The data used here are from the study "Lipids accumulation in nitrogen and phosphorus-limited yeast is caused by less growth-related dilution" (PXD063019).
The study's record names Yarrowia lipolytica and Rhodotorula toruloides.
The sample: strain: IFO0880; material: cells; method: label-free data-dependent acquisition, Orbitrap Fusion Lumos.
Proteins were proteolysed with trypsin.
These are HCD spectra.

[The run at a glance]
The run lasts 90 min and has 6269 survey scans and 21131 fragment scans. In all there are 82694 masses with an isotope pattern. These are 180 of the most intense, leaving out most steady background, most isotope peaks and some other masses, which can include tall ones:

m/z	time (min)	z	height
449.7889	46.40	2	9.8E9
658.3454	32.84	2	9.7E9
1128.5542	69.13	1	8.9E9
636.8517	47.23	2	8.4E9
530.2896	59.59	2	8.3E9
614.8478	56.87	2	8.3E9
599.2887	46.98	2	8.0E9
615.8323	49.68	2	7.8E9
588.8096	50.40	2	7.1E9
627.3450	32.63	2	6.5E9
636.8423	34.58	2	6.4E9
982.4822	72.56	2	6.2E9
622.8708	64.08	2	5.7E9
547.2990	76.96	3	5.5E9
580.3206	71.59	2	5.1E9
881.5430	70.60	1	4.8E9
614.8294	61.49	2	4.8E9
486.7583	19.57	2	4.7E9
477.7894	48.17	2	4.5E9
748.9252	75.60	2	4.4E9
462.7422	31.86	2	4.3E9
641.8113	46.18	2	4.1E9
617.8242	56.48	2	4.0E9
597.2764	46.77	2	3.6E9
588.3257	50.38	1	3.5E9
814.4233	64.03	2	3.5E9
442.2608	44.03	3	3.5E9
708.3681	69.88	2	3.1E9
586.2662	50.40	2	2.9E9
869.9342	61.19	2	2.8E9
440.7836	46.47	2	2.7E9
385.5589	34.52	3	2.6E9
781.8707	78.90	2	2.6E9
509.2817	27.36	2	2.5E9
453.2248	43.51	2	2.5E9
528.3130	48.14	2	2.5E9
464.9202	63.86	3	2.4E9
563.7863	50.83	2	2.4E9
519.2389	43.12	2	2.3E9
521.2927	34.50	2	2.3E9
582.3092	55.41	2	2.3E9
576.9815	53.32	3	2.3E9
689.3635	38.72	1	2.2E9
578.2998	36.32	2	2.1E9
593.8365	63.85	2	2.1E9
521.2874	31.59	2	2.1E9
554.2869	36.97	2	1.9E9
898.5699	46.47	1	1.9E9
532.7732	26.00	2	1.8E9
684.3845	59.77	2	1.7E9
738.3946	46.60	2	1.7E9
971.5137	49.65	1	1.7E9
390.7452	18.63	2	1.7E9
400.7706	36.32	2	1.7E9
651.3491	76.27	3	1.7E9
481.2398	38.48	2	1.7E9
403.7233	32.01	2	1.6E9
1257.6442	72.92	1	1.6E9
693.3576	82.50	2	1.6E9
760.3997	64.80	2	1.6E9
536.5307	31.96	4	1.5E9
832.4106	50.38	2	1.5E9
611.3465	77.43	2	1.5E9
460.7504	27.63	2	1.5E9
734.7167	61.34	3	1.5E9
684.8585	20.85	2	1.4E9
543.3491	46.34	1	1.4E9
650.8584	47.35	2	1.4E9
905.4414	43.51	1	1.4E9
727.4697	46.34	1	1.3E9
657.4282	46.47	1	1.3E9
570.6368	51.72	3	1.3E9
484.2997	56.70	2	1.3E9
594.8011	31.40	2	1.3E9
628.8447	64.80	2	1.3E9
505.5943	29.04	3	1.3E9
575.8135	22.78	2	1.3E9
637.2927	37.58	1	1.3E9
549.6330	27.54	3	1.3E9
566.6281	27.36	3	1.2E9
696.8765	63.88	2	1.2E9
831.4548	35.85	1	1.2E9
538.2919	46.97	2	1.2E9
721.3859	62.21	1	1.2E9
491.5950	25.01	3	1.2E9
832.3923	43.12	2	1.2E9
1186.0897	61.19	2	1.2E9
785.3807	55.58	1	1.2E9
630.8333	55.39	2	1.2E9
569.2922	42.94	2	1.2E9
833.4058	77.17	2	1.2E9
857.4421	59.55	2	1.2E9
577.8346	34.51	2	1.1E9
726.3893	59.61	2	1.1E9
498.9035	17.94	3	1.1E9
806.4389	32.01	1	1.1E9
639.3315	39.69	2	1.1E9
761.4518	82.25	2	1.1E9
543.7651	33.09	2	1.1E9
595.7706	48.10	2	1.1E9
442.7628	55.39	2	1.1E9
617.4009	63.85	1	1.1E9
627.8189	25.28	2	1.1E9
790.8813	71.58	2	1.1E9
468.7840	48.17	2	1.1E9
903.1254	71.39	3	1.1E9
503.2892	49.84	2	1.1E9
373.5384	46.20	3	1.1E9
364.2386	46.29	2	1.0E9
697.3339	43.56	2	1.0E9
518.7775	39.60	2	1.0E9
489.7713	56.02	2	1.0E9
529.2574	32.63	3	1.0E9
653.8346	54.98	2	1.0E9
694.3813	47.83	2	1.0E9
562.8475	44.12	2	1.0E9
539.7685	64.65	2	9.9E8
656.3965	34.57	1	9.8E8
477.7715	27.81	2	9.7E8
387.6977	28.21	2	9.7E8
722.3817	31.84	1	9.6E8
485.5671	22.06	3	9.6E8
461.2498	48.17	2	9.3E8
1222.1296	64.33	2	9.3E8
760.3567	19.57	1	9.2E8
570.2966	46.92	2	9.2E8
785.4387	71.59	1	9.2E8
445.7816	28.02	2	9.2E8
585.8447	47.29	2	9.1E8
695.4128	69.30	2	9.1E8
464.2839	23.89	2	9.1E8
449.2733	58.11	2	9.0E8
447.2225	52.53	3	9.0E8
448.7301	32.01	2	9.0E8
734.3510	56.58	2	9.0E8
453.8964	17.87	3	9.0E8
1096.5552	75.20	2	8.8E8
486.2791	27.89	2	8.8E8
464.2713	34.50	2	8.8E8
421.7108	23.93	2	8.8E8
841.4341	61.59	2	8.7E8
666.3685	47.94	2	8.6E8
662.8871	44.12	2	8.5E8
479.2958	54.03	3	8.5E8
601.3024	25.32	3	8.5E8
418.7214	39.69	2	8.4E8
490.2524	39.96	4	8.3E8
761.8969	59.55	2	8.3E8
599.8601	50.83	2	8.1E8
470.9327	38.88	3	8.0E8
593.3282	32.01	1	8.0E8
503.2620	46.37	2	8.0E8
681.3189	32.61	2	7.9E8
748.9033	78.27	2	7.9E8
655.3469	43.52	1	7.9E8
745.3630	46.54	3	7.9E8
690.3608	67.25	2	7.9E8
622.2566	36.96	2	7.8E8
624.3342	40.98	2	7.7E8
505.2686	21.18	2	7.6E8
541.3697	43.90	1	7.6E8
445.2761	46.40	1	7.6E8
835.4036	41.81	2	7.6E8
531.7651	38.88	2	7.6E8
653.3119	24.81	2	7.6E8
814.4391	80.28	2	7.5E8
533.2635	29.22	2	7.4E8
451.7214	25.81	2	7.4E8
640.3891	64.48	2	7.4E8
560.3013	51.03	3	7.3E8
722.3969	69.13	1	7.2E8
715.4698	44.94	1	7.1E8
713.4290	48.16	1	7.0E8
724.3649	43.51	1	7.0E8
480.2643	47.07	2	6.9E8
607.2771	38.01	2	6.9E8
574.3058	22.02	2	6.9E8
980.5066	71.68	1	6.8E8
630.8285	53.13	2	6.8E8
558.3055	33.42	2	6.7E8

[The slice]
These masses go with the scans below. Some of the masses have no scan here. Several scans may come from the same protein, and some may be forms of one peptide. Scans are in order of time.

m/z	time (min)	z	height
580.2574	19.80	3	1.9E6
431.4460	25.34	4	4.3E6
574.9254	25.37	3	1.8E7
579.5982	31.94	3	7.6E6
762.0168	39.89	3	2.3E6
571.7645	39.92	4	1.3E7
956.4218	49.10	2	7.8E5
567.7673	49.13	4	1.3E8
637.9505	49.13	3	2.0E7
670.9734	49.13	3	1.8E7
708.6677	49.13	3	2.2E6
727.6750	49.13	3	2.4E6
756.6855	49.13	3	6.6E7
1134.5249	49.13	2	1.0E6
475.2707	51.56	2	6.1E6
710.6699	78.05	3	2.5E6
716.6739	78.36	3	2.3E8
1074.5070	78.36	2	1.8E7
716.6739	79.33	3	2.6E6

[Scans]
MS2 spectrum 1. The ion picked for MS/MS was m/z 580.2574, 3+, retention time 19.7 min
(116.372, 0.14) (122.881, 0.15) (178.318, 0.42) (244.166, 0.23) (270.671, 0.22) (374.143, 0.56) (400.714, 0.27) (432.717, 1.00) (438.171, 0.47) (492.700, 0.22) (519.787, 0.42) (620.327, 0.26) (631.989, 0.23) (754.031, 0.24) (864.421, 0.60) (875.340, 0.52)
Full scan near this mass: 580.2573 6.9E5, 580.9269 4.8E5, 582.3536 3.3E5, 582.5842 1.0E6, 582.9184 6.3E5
Sequences that fit:
* HGHNEGDQPM[+15.9949]FTQPK | 0.60
Fragment matches: y2 244.166, b7 2+ 374.143, y7 2+ 432.717, b8 2+ 438.171, y7 864.421, b8 875.340

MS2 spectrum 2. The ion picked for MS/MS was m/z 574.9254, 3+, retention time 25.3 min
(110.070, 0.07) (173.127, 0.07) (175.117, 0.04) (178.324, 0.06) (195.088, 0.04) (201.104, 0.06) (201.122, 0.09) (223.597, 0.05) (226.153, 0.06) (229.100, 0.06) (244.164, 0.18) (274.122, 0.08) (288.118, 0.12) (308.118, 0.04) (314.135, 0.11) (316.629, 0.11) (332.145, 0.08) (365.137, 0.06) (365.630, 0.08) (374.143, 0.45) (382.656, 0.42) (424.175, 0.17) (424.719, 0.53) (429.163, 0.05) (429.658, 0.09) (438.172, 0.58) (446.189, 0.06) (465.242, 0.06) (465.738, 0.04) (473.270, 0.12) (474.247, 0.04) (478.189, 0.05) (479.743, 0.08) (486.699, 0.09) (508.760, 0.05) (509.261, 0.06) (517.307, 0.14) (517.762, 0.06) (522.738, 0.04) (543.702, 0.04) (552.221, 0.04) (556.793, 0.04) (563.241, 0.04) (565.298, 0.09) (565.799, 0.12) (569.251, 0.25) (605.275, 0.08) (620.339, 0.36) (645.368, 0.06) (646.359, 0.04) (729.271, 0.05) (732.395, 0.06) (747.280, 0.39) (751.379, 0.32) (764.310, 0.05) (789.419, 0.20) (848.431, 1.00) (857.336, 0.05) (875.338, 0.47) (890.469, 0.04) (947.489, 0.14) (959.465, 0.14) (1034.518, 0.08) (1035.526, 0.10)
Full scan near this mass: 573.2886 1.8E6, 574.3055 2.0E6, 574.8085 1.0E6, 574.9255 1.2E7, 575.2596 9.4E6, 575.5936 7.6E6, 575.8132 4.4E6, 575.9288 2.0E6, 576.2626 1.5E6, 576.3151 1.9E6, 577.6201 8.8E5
Sequences that fit:
* HGHNEGDQPMFTQPK | 0.99
Fragment matches: imm(H) 110.070, b2 195.088, internal PM-CO 201.104, b4 2+ 223.597, y2-H2O 226.153, internal PM 229.100, y2 244.164, b5 2+ 288.118, b6-NH3 2+ 308.118, b3-H2O 314.135, b6 2+ 316.629, b3 332.145, b7-H2O 2+ 365.137, b7-NH3 2+ 365.630, b7 2+ 374.143, y7 2+ 424.719, b4-NH3 429.163, b8-NH3 2+ 429.658, b8 2+ 438.172, b4 446.189, y4 473.270, b9-NH3 2+ 478.189, y8-H2O 2+ 479.743, b9 2+ 486.699, b10-NH3 2+ 543.702, b10 2+ 552.221, prec-NH3 3+ 569.251, internal PMFTQ 605.275, y5 620.339, b7-H2O 729.271, b7 747.280, y6 751.379, y7 848.431, b8 875.338, y8-NH3 959.465
Apparently also in the isolation window: LSGTGSQGATIR (2+, m/z 574.31): y1 175.117, b2 201.122, y5 517.307, y6 645.368, y7 732.395, y8 789.419, y9 890.469, y10 947.489, y11 1034.518

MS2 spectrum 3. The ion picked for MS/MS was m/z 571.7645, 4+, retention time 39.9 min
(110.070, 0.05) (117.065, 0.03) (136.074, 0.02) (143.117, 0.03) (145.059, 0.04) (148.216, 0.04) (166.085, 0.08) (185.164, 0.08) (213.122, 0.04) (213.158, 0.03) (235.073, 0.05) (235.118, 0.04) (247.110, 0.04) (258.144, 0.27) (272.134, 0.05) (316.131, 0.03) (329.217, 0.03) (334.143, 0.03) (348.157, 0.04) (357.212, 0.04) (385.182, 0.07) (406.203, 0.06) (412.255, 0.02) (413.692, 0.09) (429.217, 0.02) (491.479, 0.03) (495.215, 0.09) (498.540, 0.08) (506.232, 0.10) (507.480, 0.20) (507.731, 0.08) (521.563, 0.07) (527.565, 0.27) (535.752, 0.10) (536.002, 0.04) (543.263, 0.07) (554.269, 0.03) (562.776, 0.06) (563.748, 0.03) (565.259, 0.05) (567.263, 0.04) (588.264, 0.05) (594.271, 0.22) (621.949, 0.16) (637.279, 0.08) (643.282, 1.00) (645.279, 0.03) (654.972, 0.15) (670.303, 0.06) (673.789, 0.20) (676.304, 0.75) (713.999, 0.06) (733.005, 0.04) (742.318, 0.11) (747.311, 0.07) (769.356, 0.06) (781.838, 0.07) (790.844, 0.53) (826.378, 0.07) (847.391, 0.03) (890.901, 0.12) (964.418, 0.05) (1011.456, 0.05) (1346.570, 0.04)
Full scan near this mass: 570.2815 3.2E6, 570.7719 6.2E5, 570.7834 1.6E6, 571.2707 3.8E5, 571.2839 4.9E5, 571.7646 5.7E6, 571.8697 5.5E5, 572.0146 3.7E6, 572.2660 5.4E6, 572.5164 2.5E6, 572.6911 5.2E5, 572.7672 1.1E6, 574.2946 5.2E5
Sequences that fit:
* SGLVM[+15.9949]SLPHGYDGQGPEHSSGR | 0.99
Fragment matches: imm(H) 110.070, a2 117.065, imm(Y) 136.074, b2 145.059, internal LV-CO 185.164, internal LV 213.158, internal M[+15.9949]S 235.073, internal PH 235.118, internal VM[+15.9949] 247.110, b3 258.144, y5 2+ 272.134, internal VM[+15.9949]S-H2O 316.131, a4 329.217, internal VM[+15.9949]S 334.143, internal M[+15.9949]SL 348.157, b4 357.212, y7 2+ 385.182, y4 406.203, y8 2+ 413.692, y14 3+ 495.215, y10 2+ 506.232, y19 4+ 507.480, y19 4+ M+1 507.731, y15 3+ 527.565, y20 4+ 535.752, y20 4+ M+1 536.002, y5 543.263, y11 2+ 563.748, y16 3+ 565.259, prec-H2O 4+ 567.263, y17 3+ 594.271, y18 3+ 643.282, y12 2+ 645.279, y13 2+ 673.789, y19 3+ 676.304, y20 3+ 713.999, y21 3+ 733.005, y14 2+ 742.318, y7 769.356, y15-H2O 2+ 781.838, y15 2+ 790.844, y8 826.378, y16 2+ 847.391, y17 2+ 890.901, y18 2+ 964.418, y10 1011.456, y13 1346.570

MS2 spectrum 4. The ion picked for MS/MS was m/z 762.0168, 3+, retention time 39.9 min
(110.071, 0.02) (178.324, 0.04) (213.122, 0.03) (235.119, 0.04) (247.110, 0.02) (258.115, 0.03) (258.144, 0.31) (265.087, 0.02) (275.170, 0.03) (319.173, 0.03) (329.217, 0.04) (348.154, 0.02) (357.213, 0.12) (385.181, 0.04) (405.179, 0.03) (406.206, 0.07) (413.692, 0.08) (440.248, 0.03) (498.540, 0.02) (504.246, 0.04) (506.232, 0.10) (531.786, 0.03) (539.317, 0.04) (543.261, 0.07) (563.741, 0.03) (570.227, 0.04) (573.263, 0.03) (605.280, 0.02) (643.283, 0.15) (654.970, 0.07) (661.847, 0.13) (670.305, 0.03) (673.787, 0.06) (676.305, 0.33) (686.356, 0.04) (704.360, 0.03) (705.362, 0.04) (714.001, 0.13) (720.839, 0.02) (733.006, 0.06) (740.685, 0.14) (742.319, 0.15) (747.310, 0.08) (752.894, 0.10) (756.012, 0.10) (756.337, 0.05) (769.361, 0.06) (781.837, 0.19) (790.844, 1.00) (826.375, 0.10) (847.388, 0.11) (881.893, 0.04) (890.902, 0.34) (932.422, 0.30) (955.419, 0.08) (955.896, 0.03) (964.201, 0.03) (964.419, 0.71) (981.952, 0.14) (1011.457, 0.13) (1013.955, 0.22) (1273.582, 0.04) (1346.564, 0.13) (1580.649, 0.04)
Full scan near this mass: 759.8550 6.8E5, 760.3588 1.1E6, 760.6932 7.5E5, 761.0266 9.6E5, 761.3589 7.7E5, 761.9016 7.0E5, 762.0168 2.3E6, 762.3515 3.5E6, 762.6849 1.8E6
The same neutral mass as scan 3, in a different charge state and at about the same time. Recurring here: scan 3's y14 2+, y15 2+, y16 2+, y17 2+, y18 2+, y19 3+, y20 3+ and y21 3+.
Sequences that fit:
* SGLVM[+15.9949]SLPHGYDGQGPEHSSGR | 0.99
Fragment matches: imm(H) 110.071, internal PH 235.119, internal VM[+15.9949] 247.110, b3 258.144, y3 319.173, a4 329.217, b4 357.213, y7 2+ 385.181, y8-NH3 2+ 405.179, y4 406.206, y8 2+ 413.692, b5-CH4SO 440.248, b5 504.246, y10 2+ 506.232, y5 543.261, y11 2+ 563.741, internal PHGYD 570.227, b6-H2O 573.263, y13 2+ 673.787, y19 3+ 676.305, b7-H2O 686.356, b7 704.360, y20 3+ 714.001, b14-H2O 2+ 720.839, y21 3+ 733.006, prec-CH4SO 3+ 740.685, y14 2+ 742.319, prec-H2O 3+ 756.012, prec-NH3 3+ 756.337, y7 769.361, y15-H2O 2+ 781.837, y15 2+ 790.844, y8 826.375, y16 2+ 847.388, y17-H2O 2+ 881.893, y17 2+ 890.902, y18-CH4SO 2+ 932.422, y18-H2O 2+ 955.419, y18-NH3 2+ 955.896, y18 2+ 964.419, y19-CH4SO 2+ 981.952, y10 1011.457, y19 2+ 1013.955, b12 1273.582, y13 1346.564

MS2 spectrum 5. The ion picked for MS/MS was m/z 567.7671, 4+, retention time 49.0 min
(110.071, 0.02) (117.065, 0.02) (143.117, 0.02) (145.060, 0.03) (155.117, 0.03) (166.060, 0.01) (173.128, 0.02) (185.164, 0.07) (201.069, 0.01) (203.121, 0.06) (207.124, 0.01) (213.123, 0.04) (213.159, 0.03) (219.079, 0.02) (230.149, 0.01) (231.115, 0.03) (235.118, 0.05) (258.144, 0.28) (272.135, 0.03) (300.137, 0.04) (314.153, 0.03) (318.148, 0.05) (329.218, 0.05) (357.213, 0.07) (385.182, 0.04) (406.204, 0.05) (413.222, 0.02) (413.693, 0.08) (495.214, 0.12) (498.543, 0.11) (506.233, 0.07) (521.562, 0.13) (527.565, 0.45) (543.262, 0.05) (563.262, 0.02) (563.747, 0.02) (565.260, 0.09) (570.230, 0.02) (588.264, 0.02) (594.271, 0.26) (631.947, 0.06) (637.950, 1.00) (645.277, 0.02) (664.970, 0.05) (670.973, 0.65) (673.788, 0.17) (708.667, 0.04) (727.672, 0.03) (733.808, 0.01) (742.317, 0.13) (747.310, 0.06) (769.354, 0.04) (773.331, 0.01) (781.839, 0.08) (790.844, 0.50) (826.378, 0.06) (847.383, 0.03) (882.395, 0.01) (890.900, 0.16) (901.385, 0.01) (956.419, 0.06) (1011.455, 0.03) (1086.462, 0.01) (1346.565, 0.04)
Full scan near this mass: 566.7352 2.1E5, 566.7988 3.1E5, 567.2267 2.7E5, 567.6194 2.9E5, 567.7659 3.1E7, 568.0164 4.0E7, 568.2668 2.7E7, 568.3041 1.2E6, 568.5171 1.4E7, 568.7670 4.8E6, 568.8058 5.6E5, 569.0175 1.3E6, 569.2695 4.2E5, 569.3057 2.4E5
Against scan 4, the neutral mass is about 15.99 Da lighter. Shared peaks include that scan's y10 2+, y11 2+, y13, y13 2+, y14 2+, y15 2+, y16 2+ and y17 2+. Shifted by that mass, divided by the ion's charge: that scan's y18 2+ to 956.419, y19 3+ to 670.973, y20 3+ to 708.667, y21 3+ to 727.672.
Sequences that fit:
* SGLVMSLPHGYDGQGPEHSSGR | 0.99
Fragment matches: imm(H) 110.071, a2 117.065, b2 145.060, internal LV-CO 185.164, internal MS-H2O 201.069, internal VM-CO 203.121, internal PH-CO 207.124, internal LV 213.159, internal MS 219.079, a3 230.149, internal VM 231.115, internal PH 235.118, b3 258.144, y5 2+ 272.135, internal VMS-H2O 300.137, internal VMS 318.148, a4 329.218, b4 357.213, y7 2+ 385.182, y4 406.204, y8 2+ 413.693, y14 3+ 495.214, y10 2+ 506.233, y15 3+ 527.565, y5 543.262, prec-H2O 4+ 563.262, y11 2+ 563.747, y16 3+ 565.260, internal PHGYD 570.230, y17 3+ 594.271, y18 3+ 637.950, y12 2+ 645.277, y19 3+ 670.973, y13 2+ 673.788, y20 3+ 708.667, y21 3+ 727.672, y14-NH3 2+ 733.808, y14 2+ 742.317, y7 769.354, y15-H2O 2+ 781.839, y15 2+ 790.844, y8 826.378, y16 2+ 847.383, y17-NH3 2+ 882.395, y17 2+ 890.900, y18 2+ 956.419, y10 1011.455, y13 1346.565

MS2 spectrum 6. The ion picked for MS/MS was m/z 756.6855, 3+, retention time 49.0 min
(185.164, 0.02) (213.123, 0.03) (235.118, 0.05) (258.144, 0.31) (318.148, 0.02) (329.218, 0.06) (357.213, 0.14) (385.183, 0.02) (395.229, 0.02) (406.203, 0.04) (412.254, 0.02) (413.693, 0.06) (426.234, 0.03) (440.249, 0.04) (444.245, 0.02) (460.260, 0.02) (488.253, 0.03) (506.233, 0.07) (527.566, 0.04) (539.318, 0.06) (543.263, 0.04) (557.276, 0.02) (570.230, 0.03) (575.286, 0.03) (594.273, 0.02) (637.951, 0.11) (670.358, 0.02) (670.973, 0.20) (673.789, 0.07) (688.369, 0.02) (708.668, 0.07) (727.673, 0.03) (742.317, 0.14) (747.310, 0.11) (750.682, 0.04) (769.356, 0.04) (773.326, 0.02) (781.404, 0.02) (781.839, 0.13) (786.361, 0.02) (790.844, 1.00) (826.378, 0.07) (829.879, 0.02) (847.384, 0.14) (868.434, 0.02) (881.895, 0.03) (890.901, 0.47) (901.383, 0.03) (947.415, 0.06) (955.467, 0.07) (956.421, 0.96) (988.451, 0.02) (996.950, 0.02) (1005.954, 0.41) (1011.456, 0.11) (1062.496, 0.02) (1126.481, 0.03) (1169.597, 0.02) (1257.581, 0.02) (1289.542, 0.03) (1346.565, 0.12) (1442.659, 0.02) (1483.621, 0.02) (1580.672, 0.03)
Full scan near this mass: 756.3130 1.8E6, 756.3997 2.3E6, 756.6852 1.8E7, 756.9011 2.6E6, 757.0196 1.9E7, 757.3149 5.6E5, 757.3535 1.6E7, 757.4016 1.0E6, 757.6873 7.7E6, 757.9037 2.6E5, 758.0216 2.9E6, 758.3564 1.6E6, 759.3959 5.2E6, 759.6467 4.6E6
Same neutral mass as scan 5, in a different charge state and at about the same time. The peaks in common include scan 5's y14 2+, y15 2+, y16 2+, y17 2+, y18 2+, y19 3+, y20 3+ and y21 3+.
Sequences that fit:
* SGLVMSLPHGYDGQGPEHSSGR | 0.99
Fragment matches: internal PH 235.118, b3 258.144, internal VMS 318.148, a4 329.218, b4 357.213, y7 2+ 385.183, y4 406.203, y8 2+ 413.693, a5 460.260, b5 488.253, y10 2+ 506.233, y5 543.263, b6-H2O 557.276, internal PHGYD 570.230, b6 575.286, b7-H2O 670.358, y19 3+ 670.973, y13 2+ 673.789, b7 688.369, y20 3+ 708.668, y21 3+ 727.673, y14 2+ 742.317, prec-H2O 3+ 750.682, y7 769.356, y15-H2O 2+ 781.839, y15 2+ 790.844, y8 826.378, y16 2+ 847.384, y17-H2O 2+ 881.895, y17 2+ 890.901, y18-H2O 2+ 947.415, y18 2+ 956.421, y19-H2O 2+ 996.950, y19 2+ 1005.954, y10 1011.456, y20 2+ 1062.496, y11 1126.481, b12 1257.581, y12 1289.542, y13 1346.565, b14 1442.659, y14 1483.621, y15 1580.672

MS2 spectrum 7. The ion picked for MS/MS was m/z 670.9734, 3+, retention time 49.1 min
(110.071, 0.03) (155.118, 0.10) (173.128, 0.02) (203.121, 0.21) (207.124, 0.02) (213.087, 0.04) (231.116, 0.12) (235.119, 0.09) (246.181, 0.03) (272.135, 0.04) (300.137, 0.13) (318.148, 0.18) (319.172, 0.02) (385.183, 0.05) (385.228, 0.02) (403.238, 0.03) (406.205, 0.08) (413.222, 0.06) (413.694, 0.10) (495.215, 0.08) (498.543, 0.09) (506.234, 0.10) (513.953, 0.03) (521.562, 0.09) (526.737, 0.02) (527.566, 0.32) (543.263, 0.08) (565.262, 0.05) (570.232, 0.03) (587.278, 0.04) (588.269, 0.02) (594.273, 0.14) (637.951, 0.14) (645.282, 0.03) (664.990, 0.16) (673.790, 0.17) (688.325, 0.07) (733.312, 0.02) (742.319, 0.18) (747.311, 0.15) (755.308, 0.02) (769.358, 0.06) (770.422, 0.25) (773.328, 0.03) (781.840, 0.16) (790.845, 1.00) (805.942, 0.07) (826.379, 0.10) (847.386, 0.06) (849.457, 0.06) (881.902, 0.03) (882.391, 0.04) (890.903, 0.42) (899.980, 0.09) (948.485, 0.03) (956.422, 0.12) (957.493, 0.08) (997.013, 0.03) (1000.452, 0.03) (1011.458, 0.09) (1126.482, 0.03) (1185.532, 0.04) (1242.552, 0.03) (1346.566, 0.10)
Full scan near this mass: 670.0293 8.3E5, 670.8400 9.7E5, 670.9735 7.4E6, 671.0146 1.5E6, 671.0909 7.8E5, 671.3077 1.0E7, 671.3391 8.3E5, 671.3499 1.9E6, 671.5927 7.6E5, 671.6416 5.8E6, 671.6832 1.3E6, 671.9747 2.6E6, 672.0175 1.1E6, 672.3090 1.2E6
Relative to scan 6, this peptide measures about 257.14 Da lighter. The two peak together, so the shorter may have broken off the longer in the ion source. The peaks in common include that scan's y11, y13, y13 2+, y14 2+, y15 2+, y16 2+, y17 2+ and y18 2+. Shifted by that mass: that scan's b5 to 231.116 (b2 here), b6 to 318.148 (b3 here), b12 to 1000.452 (b9 here), b14 to 1185.532 (b11 here).
Sequences that fit:
* VMSLPHGYDGQGPEHSSGR | 0.99
Fragment matches: imm(H) 110.071, a2 203.121, internal PH-CO 207.124, b2 231.116, internal PH 235.119, y5 2+ 272.135, b3-H2O 300.137, b3 318.148, y3 319.172, y7 2+ 385.183, y4 406.205, b4-H2O 413.222, y8 2+ 413.694, y10 2+ 506.234, y5 543.263, y16 3+ 565.262, internal PHGYD 570.232, y17 3+ 594.273, y18 3+ 637.951, y12 2+ 645.282, y13 2+ 673.790, y14-H2O 2+ 733.312, y14 2+ 742.319, y7 769.358, y15-H2O 2+ 781.840, y15 2+ 790.845, y8 826.379, y16 2+ 847.386, y17-H2O 2+ 881.902, y17-NH3 2+ 882.391, y17 2+ 890.903, y18 2+ 956.422, b9 1000.452, y10 1011.458, y11 1126.482, b11 1185.532, b12 1242.552, y13 1346.566

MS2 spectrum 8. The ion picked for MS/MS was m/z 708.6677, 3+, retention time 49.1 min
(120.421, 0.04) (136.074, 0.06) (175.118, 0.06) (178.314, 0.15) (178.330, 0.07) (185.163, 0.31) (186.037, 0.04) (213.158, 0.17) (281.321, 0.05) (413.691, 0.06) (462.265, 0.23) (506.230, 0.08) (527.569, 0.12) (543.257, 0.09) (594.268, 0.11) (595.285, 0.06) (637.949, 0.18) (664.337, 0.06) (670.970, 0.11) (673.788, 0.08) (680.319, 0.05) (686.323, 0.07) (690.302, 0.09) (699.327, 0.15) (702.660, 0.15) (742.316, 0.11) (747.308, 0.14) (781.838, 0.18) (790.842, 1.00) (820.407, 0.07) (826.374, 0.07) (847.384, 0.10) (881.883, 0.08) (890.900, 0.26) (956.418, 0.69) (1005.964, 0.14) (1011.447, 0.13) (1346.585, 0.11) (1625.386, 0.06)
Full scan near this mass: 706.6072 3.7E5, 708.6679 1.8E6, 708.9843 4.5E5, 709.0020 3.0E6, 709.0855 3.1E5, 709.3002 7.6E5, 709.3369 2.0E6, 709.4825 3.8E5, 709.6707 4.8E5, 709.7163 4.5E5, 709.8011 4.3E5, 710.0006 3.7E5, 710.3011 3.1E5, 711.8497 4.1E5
Against scan 7, this peptide measures about 113.08 Da heavier. The two peak together, so the shorter may have broken off the longer in the ion source. The peaks in common include scan 7's y13 2+, y14 2+, y15 2+, y16 2+, y17 2+, y17 3+, y18 2+ and y18 3+.
Sequences that fit:
* LVMSLPHGYDGQGPEHSSGR | 0.99
Fragment matches: imm(Y) 136.074, y1 175.118, a2 185.163, b2 213.158, y8 2+ 413.691, y10 2+ 506.230, y5 543.257, y17 3+ 594.268, y18 3+ 637.949, y19 3+ 670.970, y13 2+ 673.788, prec-H2O 3+ 702.660, y14 2+ 742.316, y15-H2O 2+ 781.838, y15 2+ 790.842, y8 826.374, y16 2+ 847.384, y17-H2O 2+ 881.883, y17 2+ 890.900, y18 2+ 956.418, y19 2+ 1005.964, y10 1011.447

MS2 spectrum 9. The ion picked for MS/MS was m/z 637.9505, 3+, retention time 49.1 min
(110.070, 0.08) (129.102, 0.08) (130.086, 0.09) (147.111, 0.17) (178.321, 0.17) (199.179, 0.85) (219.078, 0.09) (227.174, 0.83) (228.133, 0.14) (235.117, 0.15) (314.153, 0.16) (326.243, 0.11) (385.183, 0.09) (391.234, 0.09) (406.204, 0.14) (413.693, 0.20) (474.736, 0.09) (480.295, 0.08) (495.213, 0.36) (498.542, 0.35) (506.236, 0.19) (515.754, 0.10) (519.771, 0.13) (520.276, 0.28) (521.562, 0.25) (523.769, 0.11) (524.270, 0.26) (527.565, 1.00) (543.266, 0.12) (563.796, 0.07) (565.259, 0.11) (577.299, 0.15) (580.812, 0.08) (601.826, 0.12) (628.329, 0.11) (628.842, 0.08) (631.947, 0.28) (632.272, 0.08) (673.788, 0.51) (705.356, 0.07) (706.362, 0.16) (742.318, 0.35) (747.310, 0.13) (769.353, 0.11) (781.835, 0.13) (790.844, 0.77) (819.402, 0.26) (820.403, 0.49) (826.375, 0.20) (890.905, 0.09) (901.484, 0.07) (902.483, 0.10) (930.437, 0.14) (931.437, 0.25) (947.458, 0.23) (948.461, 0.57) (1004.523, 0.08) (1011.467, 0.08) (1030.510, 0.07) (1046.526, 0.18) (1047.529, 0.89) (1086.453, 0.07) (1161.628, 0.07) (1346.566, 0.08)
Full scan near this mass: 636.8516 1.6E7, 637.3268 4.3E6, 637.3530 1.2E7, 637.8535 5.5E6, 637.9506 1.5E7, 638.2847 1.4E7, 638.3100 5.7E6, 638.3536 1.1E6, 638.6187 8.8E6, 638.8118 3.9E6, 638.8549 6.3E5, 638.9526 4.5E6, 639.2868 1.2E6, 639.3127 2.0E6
Relative to scan 7, the neutral mass is about 99.07 Da lighter. The two peak together, so the shorter may have broken off the longer in the ion source. Recurring here: that scan's y10, y10 2+, y13, y13 2+, y14 2+, y15 2+, y16 3+ and y17 2+. Moved by the same mass: that scan's b3 to 219.078 (b2 here), b11 to 1086.453 (b10 here).
Sequences that fit:
* MSLPHGYDGQGPEHSSGR | 0.99
Fragment matches: imm(H) 110.070, b2 219.078, b3-H2O 314.153, y7 2+ 385.183, y4 406.204, y8 2+ 413.693, y10 2+ 506.236, y15 3+ 527.565, y5 543.266, y16 3+ 565.259, prec-H2O 3+ 631.947, prec-NH3 3+ 632.272, y13 2+ 673.788, y14 2+ 742.318, y7 769.353, y15-H2O 2+ 781.835, y15 2+ 790.844, y8 826.375, y17 2+ 890.905, y10 1011.467, b10 1086.453, y13 1346.566

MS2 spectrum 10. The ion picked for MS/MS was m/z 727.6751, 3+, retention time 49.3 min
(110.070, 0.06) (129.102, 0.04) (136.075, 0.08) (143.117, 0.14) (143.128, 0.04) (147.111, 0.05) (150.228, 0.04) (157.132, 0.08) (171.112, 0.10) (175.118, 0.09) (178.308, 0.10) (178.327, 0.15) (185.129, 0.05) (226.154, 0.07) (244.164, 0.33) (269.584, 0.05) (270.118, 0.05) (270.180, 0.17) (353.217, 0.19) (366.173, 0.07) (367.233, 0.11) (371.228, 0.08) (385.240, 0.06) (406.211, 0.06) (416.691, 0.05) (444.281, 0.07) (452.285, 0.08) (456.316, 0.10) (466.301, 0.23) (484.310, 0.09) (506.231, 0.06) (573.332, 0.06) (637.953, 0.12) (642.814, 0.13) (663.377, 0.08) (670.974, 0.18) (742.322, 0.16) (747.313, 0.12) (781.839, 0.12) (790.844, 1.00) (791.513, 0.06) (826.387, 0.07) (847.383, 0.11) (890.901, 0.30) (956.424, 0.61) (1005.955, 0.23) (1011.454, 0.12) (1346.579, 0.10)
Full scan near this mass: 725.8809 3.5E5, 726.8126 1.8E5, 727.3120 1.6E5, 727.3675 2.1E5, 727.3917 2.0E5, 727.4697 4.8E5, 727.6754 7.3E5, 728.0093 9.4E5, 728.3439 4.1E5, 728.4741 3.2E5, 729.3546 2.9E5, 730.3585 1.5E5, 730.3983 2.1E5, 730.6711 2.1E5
Compared with scan 8, the neutral mass is about 57.02 Da heavier. The two peak together, so the shorter may have broken off the longer in the ion source. Shared peaks include that scan's y14 2+, y15 2+, y16 2+, y17 2+, y18 2+, y18 3+, y19 2+ and y19 3+. Shifted by that mass: scan 8's b2 to 270.180 (b3 here).
Sequences that fit:
* GLVMSLPHGYDGQGPEHSSGR | 0.99
Fragment matches: imm(H) 110.070, imm(Y) 136.075, a2 143.117, b2 171.112, y1 175.118, b3 270.180, y4 406.211, y10 2+ 506.231, y18 3+ 637.953, y19 3+ 670.974, y14 2+ 742.322, y15-H2O 2+ 781.839, y15 2+ 790.844, y8 826.387, y16 2+ 847.383, y17 2+ 890.901, y18 2+ 956.424, y19 2+ 1005.955, y10 1011.454, y13 1346.579

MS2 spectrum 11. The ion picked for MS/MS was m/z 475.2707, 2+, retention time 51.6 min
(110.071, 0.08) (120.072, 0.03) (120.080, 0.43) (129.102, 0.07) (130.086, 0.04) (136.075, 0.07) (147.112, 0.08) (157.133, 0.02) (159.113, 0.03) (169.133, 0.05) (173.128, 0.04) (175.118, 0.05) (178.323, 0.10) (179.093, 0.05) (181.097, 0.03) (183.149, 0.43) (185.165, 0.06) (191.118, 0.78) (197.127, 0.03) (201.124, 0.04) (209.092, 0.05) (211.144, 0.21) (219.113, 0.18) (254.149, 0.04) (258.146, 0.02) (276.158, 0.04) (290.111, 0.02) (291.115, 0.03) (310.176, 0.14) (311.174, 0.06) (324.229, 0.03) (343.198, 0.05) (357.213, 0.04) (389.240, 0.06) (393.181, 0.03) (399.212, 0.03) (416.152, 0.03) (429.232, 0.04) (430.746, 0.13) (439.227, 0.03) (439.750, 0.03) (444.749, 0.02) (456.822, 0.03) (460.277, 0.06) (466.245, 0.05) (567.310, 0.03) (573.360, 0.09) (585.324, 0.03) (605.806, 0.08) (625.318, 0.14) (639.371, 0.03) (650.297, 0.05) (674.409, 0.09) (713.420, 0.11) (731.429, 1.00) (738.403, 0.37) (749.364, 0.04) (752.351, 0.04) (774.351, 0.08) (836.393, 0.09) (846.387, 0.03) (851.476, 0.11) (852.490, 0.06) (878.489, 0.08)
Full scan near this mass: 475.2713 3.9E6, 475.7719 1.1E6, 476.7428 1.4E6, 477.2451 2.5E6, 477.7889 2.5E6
Sequences that fit:
* AFGTLALEK | 0.99
Fragment matches: imm(F) 120.080, y1-H2O 129.102, y1-NH3 130.086, y1 147.112, a2 191.118, b2 219.113, y2-H2O 258.146, y2 276.158, internal GTLA 343.198, y7-H2O 2+ 357.213, y3 389.240, y8-H2O 2+ 430.746, y8 2+ 439.750, y4 460.277, y5 573.360, y6 674.409, y7-H2O 713.420, y7 731.429, y8 878.489

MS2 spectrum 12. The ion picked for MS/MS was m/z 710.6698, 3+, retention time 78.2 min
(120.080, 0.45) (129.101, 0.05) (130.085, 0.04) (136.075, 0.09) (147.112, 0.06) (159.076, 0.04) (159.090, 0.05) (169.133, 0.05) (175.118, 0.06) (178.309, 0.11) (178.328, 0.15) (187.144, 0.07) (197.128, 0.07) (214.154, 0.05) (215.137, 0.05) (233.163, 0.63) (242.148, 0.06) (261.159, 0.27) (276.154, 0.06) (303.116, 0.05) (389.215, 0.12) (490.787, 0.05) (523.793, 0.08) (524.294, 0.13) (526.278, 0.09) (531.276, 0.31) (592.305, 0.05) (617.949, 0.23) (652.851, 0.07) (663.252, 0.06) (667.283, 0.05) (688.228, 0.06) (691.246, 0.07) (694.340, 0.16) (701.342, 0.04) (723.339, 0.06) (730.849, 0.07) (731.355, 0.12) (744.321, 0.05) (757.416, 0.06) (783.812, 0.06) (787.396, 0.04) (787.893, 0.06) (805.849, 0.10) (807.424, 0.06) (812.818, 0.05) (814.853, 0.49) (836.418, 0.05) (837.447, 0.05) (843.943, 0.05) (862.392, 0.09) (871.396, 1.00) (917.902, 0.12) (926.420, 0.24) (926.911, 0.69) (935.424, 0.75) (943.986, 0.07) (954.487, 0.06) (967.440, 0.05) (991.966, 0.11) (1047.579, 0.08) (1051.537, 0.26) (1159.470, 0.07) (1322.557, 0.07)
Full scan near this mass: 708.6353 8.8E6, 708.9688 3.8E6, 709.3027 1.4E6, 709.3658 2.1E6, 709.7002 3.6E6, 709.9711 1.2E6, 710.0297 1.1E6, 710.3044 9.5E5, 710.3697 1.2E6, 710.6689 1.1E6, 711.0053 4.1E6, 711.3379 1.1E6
Sequences that fit:
* FLQLC[+125.0477]D[-18.0106]DHPFIYPSAEK | 0.45
* FLQLC[+125.0477]DD[-18.0106]HPFIYPSAEK | 0.45
The doubt is over which residue is modified.
Fragment matches, taking the likeliest candidate: imm(F) 120.080, y1-H2O 129.101, y1-NH3 130.085, imm(Y) 136.075, y1 147.112, internal SA 159.076, internal LQ-CO 214.154, a2 233.163, internal LQ 242.148, b2 261.159, y2 276.154, b3 389.215, y9 2+ 526.278, y5 531.276, y6 694.340, y13-H2O 2+ 805.849, y7 807.424, y13 2+ 814.853, y14-H2O 2+ 862.392, y14 2+ 871.396, y15-H2O 2+ 926.420, y15-NH3 2+ 926.911, y15 2+ 935.424, y8 954.487, y16 2+ 991.966, y9 1051.537, b9-NH3 1159.470

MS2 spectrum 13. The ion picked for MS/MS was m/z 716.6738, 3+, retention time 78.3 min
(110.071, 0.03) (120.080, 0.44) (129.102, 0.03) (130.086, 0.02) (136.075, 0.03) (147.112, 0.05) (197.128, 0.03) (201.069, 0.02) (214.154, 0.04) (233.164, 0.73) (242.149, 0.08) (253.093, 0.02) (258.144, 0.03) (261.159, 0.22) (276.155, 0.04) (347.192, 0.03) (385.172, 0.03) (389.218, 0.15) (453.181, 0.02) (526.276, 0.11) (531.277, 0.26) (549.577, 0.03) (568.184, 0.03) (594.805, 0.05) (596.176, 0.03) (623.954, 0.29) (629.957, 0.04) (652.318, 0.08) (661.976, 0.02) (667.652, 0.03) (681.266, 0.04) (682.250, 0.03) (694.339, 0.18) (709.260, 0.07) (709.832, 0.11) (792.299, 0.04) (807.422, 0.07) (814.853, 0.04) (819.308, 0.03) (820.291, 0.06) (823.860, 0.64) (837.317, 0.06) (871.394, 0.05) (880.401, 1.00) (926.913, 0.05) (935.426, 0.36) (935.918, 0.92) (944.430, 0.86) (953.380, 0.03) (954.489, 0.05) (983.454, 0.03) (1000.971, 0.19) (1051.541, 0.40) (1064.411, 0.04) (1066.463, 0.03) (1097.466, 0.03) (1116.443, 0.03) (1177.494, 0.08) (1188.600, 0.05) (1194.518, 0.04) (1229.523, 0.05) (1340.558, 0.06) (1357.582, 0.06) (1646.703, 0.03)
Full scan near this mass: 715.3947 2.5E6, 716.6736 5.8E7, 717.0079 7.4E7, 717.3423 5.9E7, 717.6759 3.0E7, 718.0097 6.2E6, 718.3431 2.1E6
Sequences that fit:
* FLQLC[+125.0477]DDHPFIYPSAEK | 0.99
Fragment matches: imm(H) 110.071, imm(F) 120.080, y1-H2O 129.102, y1-NH3 130.086, imm(Y) 136.075, y1 147.112, internal LQ-CO 214.154, a2 233.164, internal LQ 242.149, internal DH 253.093, y2-H2O 258.144, b2 261.159, y2 276.155, y3 347.192, internal PSAE 385.172, b3 389.218, y9 2+ 526.276, y5 531.277, y10 2+ 594.805, internal C[+125.0477]DDH 596.176, y15 3+ 629.957, y11 2+ 652.318, y16 3+ 667.652, y6 694.339, y12 2+ 709.832, y7 807.422, y13-H2O 2+ 814.853, y13 2+ 823.860, y14-H2O 2+ 871.394, y14 2+ 880.401, y15-H2O 2+ 935.426, y15-NH3 2+ 935.918, y15 2+ 944.430, y8 954.489, y16 2+ 1000.971, y9 1051.541, b8 1097.466, b9-NH3 1177.494, y10 1188.600, b9 1194.518, y13 1646.703

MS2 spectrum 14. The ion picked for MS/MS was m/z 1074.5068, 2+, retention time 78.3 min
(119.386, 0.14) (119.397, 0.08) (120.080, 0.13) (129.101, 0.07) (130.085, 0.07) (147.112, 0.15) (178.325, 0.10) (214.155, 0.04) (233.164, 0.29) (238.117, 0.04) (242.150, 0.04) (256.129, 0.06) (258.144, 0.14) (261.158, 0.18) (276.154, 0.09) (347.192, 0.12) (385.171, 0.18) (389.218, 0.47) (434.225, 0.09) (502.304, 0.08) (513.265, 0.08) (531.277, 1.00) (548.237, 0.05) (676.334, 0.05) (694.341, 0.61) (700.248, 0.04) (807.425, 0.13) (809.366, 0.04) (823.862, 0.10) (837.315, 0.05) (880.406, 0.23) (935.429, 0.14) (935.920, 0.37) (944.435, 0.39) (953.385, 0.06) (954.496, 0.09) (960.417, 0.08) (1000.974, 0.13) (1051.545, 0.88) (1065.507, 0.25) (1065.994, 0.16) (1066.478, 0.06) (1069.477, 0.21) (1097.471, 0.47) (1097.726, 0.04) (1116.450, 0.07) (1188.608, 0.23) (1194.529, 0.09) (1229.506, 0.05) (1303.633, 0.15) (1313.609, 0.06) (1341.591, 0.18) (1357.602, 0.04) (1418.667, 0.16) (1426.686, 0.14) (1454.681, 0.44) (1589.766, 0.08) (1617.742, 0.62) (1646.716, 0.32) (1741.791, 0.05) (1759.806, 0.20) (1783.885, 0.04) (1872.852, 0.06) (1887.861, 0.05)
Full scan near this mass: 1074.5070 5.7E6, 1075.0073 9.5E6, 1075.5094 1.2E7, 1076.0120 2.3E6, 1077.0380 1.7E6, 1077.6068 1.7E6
The same neutral mass as scan 13, at another charge and at about the same time. Recurring here: scan 13's y8, y9, y10, y13, y13 2+, y14 2+, y15 2+ and y16 2+.
Sequences that fit:
* FLQLC[+125.0477]DDHPFIYPSAEK | 0.99
Fragment matches: imm(F) 120.080, y1-H2O 129.101, y1-NH3 130.085, y1 147.112, internal LQ-CO 214.155, a2 233.164, internal PSA-H2O 238.117, internal LQ 242.150, internal PSA 256.129, y2-H2O 258.144, b2 261.158, y2 276.154, y3 347.192, internal PSAE 385.171, b3 389.218, y4 434.225, b4 502.304, y5-H2O 513.265, y5 531.277, y6-H2O 676.334, y6 694.341, y7 807.425, b12 2+ 809.366, y13 2+ 823.862, y14 2+ 880.406, y15-H2O 2+ 935.429, y15-NH3 2+ 935.920, y15 2+ 944.435, y8 954.496, b7 960.417, y16 2+ 1000.974, y9 1051.545, prec-H2O 2+ 1065.507, prec-NH3 2+ 1065.994, a8 1069.477, b8 1097.471, y10 1188.608, b9 1194.529, y11 1303.633, b10 1341.591, y12 1418.667, a11 1426.686, b11 1454.681, b12 1617.742, y13 1646.716, y14-H2O 1741.791, y14 1759.806, b15 1872.852, y15 1887.861

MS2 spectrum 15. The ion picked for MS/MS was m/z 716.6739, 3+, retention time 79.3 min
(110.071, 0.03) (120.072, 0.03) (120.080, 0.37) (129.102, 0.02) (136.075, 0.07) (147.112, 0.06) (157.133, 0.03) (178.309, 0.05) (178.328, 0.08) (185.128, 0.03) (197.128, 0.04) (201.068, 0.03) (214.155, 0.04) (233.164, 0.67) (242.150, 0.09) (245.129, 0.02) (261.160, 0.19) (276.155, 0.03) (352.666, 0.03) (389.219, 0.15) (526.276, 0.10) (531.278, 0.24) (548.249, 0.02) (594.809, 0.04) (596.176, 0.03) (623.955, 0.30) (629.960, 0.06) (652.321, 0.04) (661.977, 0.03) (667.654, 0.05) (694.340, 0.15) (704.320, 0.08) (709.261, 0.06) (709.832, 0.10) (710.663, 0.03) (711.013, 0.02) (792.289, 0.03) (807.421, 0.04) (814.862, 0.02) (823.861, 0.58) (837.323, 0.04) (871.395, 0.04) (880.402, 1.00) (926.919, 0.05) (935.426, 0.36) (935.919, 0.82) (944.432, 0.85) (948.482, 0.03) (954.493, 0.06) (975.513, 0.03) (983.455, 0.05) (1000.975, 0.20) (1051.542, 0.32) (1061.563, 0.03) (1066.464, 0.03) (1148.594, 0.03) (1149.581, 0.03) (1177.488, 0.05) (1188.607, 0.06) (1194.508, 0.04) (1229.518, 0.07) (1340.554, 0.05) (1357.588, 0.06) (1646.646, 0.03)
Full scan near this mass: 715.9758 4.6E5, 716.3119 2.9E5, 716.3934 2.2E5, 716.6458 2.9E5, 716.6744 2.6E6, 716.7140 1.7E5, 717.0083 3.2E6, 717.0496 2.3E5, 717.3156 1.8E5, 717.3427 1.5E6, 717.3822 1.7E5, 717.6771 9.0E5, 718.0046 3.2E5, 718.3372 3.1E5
Same precursor as scan 13. Recurring here: scan 13's y11 2+, y12 2+, y13 2+, y14 2+, y15 2+, y15 3+, y16 2+ and y16 3+.
Sequences that fit:
* FLQLC[+125.0477]DDHPFIYPSAEK | 0.99
Fragment matches: imm(H) 110.071, imm(F) 120.080, y1-H2O 129.102, imm(Y) 136.075, y1 147.112, internal LQ-CO 214.155, a2 233.164, internal LQ 242.150, internal PF 245.129, b2 261.160, y2 276.155, b3 389.219, y9 2+ 526.276, y5 531.278, y10 2+ 594.809, internal C[+125.0477]DDH 596.176, y15 3+ 629.960, y11 2+ 652.321, y16 3+ 667.654, y6 694.340, y12 2+ 709.832, y7 807.421, y13-H2O 2+ 814.862, y13 2+ 823.861, y14-H2O 2+ 871.395, y14 2+ 880.402, y15-H2O 2+ 935.426, y15-NH3 2+ 935.919, y15 2+ 944.432, y8 954.493, y16 2+ 1000.975, y9 1051.542, b9-NH3 1177.488, y10 1188.607

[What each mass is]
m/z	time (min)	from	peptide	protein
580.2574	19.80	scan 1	HGHNEGDQPM[+15.9949]FTQPK (uncertain)	2-oxoglutarate dehydrogenase, mitochondrial (A0A0K3CN74), if the peptide is right
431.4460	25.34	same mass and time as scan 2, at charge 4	HGHNEGDQPMFTQPK	2-oxoglutarate dehydrogenase, mitochondrial (A0A0K3CN74)
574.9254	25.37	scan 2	HGHNEGDQPMFTQPK	2-oxoglutarate dehydrogenase, mitochondrial (A0A0K3CN74)
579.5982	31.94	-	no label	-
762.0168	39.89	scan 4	SGLVM[+15.9949]SLPHGYDGQGPEHSSGR	2-oxoglutarate dehydrogenase, mitochondrial (A0A0K3CN74)
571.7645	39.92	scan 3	SGLVM[+15.9949]SLPHGYDGQGPEHSSGR	2-oxoglutarate dehydrogenase, mitochondrial (A0A0K3CN74)
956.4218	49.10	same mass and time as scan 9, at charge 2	MSLPHGYDGQGPEHSSGR	2-oxoglutarate dehydrogenase, mitochondrial (A0A0K3CN74)
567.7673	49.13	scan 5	SGLVMSLPHGYDGQGPEHSSGR	2-oxoglutarate dehydrogenase, mitochondrial (A0A0K3CN74)
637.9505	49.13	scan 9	MSLPHGYDGQGPEHSSGR	2-oxoglutarate dehydrogenase, mitochondrial (A0A0K3CN74)
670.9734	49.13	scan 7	VMSLPHGYDGQGPEHSSGR	2-oxoglutarate dehydrogenase, mitochondrial (A0A0K3CN74)
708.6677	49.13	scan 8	LVMSLPHGYDGQGPEHSSGR	2-oxoglutarate dehydrogenase, mitochondrial (A0A0K3CN74)
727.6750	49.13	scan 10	GLVMSLPHGYDGQGPEHSSGR	2-oxoglutarate dehydrogenase, mitochondrial (A0A0K3CN74)
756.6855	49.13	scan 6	SGLVMSLPHGYDGQGPEHSSGR	2-oxoglutarate dehydrogenase, mitochondrial (A0A0K3CN74)
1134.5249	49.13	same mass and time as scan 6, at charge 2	SGLVMSLPHGYDGQGPEHSSGR	2-oxoglutarate dehydrogenase, mitochondrial (A0A0K3CN74)
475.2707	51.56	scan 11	AFGTLALEK	2-oxoglutarate dehydrogenase, mitochondrial (A0A0K3CN74)
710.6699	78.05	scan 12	FLQLC[+125.0477]D[-18.0106]DHPFIYPSAEK (site uncertain)	2-oxoglutarate dehydrogenase, mitochondrial (A0A0K3CN74)
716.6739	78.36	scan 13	FLQLC[+125.0477]DDHPFIYPSAEK	2-oxoglutarate dehydrogenase, mitochondrial (A0A0K3CN74)
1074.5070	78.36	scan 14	FLQLC[+125.0477]DDHPFIYPSAEK	2-oxoglutarate dehydrogenase, mitochondrial (A0A0K3CN74)
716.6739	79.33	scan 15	FLQLC[+125.0477]DDHPFIYPSAEK	2-oxoglutarate dehydrogenase, mitochondrial (A0A0K3CN74)

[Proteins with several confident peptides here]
- Scans 2, 3, 4, 5, 6, 7, 8, 9, 10, 11, 12, 13, 14 and 15: 8 peptides of 2-oxoglutarate dehydrogenase, mitochondrial (FGENESH: predicted gene_11.277, A0A0K3CN74). These scans cover residues 617-631, 766-774, 878-899 and 903-919 of its 1141 residues. Scan 1 may belong here too.